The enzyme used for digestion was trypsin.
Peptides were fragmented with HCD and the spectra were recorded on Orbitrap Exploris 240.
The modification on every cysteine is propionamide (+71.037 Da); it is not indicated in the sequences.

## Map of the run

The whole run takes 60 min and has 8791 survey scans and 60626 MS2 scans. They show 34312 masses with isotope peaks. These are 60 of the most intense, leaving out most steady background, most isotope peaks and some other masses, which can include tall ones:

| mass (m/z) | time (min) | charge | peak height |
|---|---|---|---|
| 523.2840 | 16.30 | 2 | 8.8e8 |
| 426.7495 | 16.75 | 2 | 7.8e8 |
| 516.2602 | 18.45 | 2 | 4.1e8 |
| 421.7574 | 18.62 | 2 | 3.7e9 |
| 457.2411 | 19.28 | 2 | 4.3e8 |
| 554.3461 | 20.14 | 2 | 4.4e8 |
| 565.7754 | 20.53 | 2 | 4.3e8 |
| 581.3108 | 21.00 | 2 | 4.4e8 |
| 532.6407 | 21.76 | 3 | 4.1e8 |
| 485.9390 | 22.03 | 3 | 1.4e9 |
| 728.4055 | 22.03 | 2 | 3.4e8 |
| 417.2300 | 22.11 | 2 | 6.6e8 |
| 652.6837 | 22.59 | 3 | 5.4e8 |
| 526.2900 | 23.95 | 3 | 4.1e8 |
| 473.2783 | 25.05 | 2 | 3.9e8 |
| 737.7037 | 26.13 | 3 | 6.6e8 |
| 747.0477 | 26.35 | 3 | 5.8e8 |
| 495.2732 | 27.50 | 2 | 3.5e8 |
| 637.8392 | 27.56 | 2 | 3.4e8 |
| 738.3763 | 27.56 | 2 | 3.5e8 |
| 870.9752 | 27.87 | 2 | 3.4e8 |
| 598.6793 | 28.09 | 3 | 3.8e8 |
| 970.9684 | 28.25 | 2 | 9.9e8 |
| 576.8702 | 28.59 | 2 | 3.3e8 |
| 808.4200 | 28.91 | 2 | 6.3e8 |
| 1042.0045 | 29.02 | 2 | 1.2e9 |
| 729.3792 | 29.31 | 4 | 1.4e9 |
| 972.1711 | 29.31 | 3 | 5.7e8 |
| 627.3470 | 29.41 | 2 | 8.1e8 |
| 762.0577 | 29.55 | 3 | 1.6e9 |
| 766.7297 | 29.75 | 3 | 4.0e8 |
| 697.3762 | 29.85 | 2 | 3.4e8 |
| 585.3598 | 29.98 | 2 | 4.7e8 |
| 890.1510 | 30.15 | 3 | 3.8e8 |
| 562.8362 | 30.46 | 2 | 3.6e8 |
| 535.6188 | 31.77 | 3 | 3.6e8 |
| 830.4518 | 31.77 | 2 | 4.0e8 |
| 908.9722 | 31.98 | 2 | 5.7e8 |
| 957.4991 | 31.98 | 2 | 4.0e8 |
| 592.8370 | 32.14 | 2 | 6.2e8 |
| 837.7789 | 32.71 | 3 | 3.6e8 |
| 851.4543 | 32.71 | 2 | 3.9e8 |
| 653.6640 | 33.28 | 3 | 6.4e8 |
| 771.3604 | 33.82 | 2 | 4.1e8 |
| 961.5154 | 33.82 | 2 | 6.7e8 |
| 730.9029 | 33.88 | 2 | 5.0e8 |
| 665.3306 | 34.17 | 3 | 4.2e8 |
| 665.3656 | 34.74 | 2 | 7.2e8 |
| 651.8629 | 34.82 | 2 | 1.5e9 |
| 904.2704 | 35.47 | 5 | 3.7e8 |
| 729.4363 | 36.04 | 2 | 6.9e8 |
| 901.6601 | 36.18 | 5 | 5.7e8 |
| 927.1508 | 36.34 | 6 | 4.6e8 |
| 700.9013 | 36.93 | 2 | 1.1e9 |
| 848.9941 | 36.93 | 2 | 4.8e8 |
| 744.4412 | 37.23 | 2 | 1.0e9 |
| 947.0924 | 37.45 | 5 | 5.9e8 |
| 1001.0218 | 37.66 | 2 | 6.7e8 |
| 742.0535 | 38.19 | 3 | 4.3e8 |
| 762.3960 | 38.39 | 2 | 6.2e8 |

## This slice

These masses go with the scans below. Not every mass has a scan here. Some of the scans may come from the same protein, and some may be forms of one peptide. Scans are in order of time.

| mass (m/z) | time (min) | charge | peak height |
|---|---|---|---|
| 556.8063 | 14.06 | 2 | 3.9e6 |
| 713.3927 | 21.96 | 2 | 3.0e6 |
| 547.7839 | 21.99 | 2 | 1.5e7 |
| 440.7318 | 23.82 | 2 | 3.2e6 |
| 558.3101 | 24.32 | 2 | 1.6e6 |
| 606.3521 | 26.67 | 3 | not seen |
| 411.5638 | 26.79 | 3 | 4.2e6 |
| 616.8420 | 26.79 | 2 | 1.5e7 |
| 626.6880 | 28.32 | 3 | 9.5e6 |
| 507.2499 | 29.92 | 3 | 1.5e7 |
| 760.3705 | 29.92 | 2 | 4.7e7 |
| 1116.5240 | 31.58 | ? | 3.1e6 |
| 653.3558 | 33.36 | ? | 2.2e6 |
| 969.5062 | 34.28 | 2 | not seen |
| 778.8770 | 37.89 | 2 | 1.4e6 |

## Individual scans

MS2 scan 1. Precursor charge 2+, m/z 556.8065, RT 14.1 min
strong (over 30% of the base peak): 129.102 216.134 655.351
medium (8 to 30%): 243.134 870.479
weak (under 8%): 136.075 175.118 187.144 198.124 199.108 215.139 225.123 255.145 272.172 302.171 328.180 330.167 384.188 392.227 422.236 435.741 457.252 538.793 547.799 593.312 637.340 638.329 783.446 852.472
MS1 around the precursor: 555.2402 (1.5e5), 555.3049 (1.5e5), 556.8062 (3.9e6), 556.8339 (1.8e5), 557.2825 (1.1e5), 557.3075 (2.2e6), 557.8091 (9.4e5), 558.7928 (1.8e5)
Sequence: [+27.9949]-TISKPTGQPR
P(correct): 90%
Not ruled out: n/a
Peak assignments: 175.118 y1; 198.124 internal-SK-H2O; 199.108 internal-PT; 215.139 a2; 216.134 internal-SK; 225.123 b2-H2O; 243.134 b2; 255.145 y2-NH3; 272.172 y2; 302.171 a3; 328.180 y6++; 330.167 b3; 384.188 internal-PTGQ; 392.227 y7++; 435.741 y8++; 457.252 y4; 547.799 prec-H2O++; 637.340 y6-H2O; 638.329 y6-NH3; 655.351 y6; 783.446 y7; 852.472 y8-H2O; 870.479 y8

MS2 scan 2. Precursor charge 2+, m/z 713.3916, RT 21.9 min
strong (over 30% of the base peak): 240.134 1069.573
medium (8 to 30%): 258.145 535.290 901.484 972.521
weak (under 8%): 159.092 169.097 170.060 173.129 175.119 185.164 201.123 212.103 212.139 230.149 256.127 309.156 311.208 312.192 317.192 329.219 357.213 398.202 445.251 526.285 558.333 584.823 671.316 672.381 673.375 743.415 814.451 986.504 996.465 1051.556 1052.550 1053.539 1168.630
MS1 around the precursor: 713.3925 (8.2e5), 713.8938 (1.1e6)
Sequence: GSLVPASAANLQAAR
P(correct): 99%
Not ruled out: n/a
Peak assignments: 169.097 internal-PA; 173.129 internal-SL-CO; 175.119 y1; 201.123 internal-SL; 230.149 a3; 240.134 b3-H2O; 256.127 internal-PAS; 258.145 b3; 317.192 y3; 329.219 a4; 357.213 b4; 398.202 internal-PASAA; 445.251 y4; 526.285 y11-H2O++; 535.290 y11++; 558.333 y5; 584.823 y12++; 672.381 y6; 743.415 y7; 814.451 y8; 901.484 y9; 972.521 y10; 1051.556 y11-H2O; 1052.550 y11-NH3; 1069.573 y11

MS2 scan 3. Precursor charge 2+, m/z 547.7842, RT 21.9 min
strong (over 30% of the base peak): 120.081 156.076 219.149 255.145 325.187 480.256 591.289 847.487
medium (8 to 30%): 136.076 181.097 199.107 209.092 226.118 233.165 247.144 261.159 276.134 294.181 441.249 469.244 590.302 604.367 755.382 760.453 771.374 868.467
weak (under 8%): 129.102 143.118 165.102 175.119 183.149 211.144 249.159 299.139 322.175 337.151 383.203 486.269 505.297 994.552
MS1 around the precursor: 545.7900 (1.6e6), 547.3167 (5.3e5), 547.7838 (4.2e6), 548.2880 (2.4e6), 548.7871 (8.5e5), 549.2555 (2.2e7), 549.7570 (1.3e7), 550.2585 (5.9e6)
Sequence: EPLFQPQVH
P(correct): 99%
Not ruled out: n/a
Peak assignments: 120.081 imm F; 156.076 y1; 183.149 internal-PL-CO; 199.107 a2; 209.092 b2-H2O; 211.144 internal-PL; 226.118 internal-QP; 233.165 internal-LF-CO; 255.145 y2; 261.159 internal-LF; 276.134 internal-FQ; 322.175 b3-H2O; 325.187 internal-PQV; 383.203 y3; 469.244 b4-H2O; 480.256 y4; 486.269 internal-PLFQ; 591.289 y5-NH3; 755.382 y6; 868.467 y7

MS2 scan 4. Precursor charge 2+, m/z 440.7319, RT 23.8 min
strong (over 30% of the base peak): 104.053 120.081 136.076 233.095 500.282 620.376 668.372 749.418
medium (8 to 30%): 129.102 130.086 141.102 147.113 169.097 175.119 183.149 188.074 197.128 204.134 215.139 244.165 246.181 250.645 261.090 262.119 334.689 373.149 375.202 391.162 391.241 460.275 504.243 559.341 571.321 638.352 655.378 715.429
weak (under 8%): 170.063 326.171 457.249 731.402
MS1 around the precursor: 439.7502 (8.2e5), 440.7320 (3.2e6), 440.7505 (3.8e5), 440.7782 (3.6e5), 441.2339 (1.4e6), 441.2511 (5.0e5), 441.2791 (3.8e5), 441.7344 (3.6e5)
Sequence: MEFNLVK
P(correct): 99%
Not ruled out: n/a
Peak assignments: 104.053 imm M; 120.081 imm F; 129.102 y1-H2O; 130.086 y1-NH3; 147.113 y1; 233.095 a2; 246.181 y2; 261.090 b2; 373.149 internal-EFN-H2O; 375.202 internal-FNL; 391.162 internal-EFN; 504.243 internal-EFNL; 620.376 y5; 731.402 y6-H2O; 749.418 y6

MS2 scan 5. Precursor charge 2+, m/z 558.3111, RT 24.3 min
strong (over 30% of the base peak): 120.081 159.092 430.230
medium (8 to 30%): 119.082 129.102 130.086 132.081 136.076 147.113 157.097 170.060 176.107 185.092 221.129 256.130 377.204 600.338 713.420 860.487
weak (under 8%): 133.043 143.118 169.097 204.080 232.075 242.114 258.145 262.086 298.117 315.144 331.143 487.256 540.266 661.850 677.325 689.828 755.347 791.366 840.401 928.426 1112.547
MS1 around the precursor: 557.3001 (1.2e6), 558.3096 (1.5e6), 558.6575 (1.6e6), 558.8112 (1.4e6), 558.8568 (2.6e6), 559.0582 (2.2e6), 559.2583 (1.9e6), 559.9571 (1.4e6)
Sequence: SPAFLAVPGEK
P(correct): 99%
Not ruled out: n/a
Peak assignments: 120.081 imm F; 129.102 y1-H2O; 130.086 y1-NH3; 147.113 y1; 157.097 a2; 169.097 internal-PA; 185.092 b2; 256.130 b3; 258.145 y2-H2O; 430.230 y4; 600.338 y6; 713.420 y7; 860.487 y8

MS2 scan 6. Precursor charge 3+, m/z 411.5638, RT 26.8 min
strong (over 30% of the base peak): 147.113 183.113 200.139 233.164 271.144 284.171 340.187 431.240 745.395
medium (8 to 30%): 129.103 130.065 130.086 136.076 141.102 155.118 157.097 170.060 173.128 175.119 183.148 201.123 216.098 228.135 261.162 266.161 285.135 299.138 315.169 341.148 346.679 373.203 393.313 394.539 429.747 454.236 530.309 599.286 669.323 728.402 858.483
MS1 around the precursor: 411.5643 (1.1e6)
Sequence: NLFLSQVFHK
P(correct): 99%
Not ruled out: n/a
Peak assignments: 129.103 y1-H2O; 130.086 y1-NH3; 147.113 y1; 173.128 internal-LS-CO; 183.113 internal-LS-H2O; 200.139 a2; 201.123 internal-LS; 216.098 internal-SQ; 228.135 b2; 233.164 internal-LF-CO; 261.162 internal-LF; 266.161 y2-H2O; 284.171 y2; 285.135 internal-FH; 315.169 internal-SQV; 373.203 y6++; 429.747 y7++; 431.240 y3; 530.309 y4; 745.395 y6; 858.483 y7

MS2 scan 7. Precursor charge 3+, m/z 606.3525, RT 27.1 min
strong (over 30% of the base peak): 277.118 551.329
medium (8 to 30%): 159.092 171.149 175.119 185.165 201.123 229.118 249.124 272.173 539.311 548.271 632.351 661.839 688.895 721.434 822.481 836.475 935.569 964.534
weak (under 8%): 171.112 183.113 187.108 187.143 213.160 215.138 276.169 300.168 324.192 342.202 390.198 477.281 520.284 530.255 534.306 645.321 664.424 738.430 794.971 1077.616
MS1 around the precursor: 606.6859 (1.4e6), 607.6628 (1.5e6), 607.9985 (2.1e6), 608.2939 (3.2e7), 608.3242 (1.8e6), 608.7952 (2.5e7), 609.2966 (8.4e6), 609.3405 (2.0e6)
Sequence: EVLVLWLQGHEKLPR
P(correct): 99%
Not ruled out: n/a
Peak assignments: 159.092 imm W; 175.119 y1; 201.123 a2; 229.118 b2; 272.173 y2; 324.192 b3-H2O; 342.202 b3; 539.311 y9++; 632.351 y10++; 688.895 y11++; 738.430 y12++; 794.971 y13++; 836.475 y7; 964.534 y8; 1077.616 y9

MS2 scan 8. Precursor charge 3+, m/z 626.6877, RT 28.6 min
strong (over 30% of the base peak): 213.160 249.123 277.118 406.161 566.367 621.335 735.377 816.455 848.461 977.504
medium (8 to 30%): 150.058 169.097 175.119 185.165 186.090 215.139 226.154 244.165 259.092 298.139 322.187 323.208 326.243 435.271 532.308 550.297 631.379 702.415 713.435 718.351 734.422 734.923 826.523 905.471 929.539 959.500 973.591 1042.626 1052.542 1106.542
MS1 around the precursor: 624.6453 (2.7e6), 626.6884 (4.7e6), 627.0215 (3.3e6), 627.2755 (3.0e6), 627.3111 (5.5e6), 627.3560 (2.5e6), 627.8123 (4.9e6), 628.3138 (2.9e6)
Sequence: APELPGGPSVFIFPPKPK
P(correct): 90%
Not ruled out: n/a
Peak assignments: 169.097 b2; 226.154 y2-H2O; 244.165 y2; 298.139 b3; 566.367 y5; 713.435 y6; 734.422 y14++; 734.923 y14++ iso1; 826.523 y7; 905.471 b10; 973.591 y8; 1052.542 b11

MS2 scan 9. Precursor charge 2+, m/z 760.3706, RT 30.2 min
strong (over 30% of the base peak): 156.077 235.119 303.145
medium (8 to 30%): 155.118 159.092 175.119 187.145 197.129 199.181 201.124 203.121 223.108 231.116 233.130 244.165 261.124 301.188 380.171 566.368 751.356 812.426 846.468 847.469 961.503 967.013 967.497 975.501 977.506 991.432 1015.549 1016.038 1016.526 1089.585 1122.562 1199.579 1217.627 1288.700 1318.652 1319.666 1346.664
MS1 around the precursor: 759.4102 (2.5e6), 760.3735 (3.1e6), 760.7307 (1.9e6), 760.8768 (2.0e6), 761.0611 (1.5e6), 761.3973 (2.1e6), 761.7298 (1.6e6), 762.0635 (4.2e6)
Sequence: HPYFYGPELLFH
P(correct): 99%
Not ruled out: n/a
Peak assignments: 156.077 y1; 233.130 internal-PY-CO; 235.119 b2; 261.124 internal-PY; 303.145 y2; 380.171 b3-H2O; 812.426 y7; 975.501 y8; 991.432 b8; 1122.562 y9; 1199.579 b10-H2O; 1346.664 b11-H2O

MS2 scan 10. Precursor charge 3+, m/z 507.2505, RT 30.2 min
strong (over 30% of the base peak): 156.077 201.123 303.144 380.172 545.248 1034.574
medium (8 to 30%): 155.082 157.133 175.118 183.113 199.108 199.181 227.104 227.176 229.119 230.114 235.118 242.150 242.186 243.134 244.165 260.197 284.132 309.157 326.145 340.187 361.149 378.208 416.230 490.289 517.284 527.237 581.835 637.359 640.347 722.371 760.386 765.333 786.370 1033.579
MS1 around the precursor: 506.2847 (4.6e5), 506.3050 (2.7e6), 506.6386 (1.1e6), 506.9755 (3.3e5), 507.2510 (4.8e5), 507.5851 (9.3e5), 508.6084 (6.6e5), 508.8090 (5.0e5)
Same neutral mass as scan 9, at another charge and at about the same time. Shared peaks include that scan's b2, y1 and y2.
Sequence: HPYFYGPELLFH
P(correct): 99%
Not ruled out: n/a
Peak assignments: 156.077 y1; 235.118 b2; 303.144 y2; 340.187 internal-PEL; 378.208 y6++; 380.172 b3-H2O; 416.230 y3; 527.237 b4-H2O; 545.248 b4; 640.347 y5-H2O; 765.333 b6

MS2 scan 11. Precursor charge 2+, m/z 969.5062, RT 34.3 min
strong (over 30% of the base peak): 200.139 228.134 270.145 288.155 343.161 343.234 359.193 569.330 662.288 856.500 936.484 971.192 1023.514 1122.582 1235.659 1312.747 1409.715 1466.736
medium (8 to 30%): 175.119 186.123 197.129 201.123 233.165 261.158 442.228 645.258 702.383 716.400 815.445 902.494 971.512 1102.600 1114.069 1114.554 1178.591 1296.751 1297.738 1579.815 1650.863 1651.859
Sequence: STVALGCLVSGYFPEPVK
P(correct): 99%
Not ruled out: n/a
Peak assignments: 197.129 internal-PV; 201.123 internal-TV; 270.145 b3-H2O; 288.155 b3; 343.234 y3; 359.193 b4; 569.330 y5; 716.400 y6; 936.484 y8; 1023.514 y9; 1122.582 y10; 1235.659 y11; 1409.715 y12; 1466.736 b14; 1579.815 y14; 1650.863 y15; 1651.859 y15 iso1

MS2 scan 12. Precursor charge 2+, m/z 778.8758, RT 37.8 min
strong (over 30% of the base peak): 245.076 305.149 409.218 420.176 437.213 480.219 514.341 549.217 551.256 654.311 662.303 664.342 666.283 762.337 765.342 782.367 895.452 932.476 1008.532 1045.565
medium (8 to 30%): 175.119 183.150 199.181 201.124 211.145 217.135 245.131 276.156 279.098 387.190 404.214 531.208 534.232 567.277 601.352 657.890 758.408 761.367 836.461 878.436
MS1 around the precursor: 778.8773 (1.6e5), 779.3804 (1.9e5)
Sequence: [+27.9949]-LYDELLQSYQEK
P(correct): 90%
Not ruled out: n/a
Peak assignments: 245.076 internal-DE; 276.156 y2; 279.098 internal-YD; 305.149 b2; 387.190 y3-NH3; 404.214 y3; 420.176 b3; 531.208 b4-H2O; 549.217 b4; 567.277 y4; 654.311 y5; 662.303 b5; 765.342 y6-NH3; 782.367 y6; 895.452 y7; 1008.532 y8

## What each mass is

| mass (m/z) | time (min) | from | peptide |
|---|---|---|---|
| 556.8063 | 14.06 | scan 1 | [+27.9949]-TISKPTGQPR |
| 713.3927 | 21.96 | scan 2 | GSLVPASAANLQAAR |
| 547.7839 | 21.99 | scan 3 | EPLFQPQVH |
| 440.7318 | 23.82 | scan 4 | MEFNLVK |
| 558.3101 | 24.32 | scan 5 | SPAFLAVPGEK |
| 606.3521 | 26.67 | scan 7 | EVLVLWLQGHEKLPR |
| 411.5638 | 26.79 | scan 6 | NLFLSQVFHK |
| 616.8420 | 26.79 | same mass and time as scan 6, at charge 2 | NLFLSQVFHK |
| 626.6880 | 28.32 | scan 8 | APELPGGPSVFIFPPKPK |
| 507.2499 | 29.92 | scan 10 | HPYFYGPELLFH |
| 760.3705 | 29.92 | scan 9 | HPYFYGPELLFH |
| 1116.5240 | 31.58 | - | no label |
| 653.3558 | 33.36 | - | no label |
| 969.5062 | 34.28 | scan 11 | STVALGCLVSGYFPEPVK |
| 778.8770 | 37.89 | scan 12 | [+27.9949]-LYDELLQSYQEK |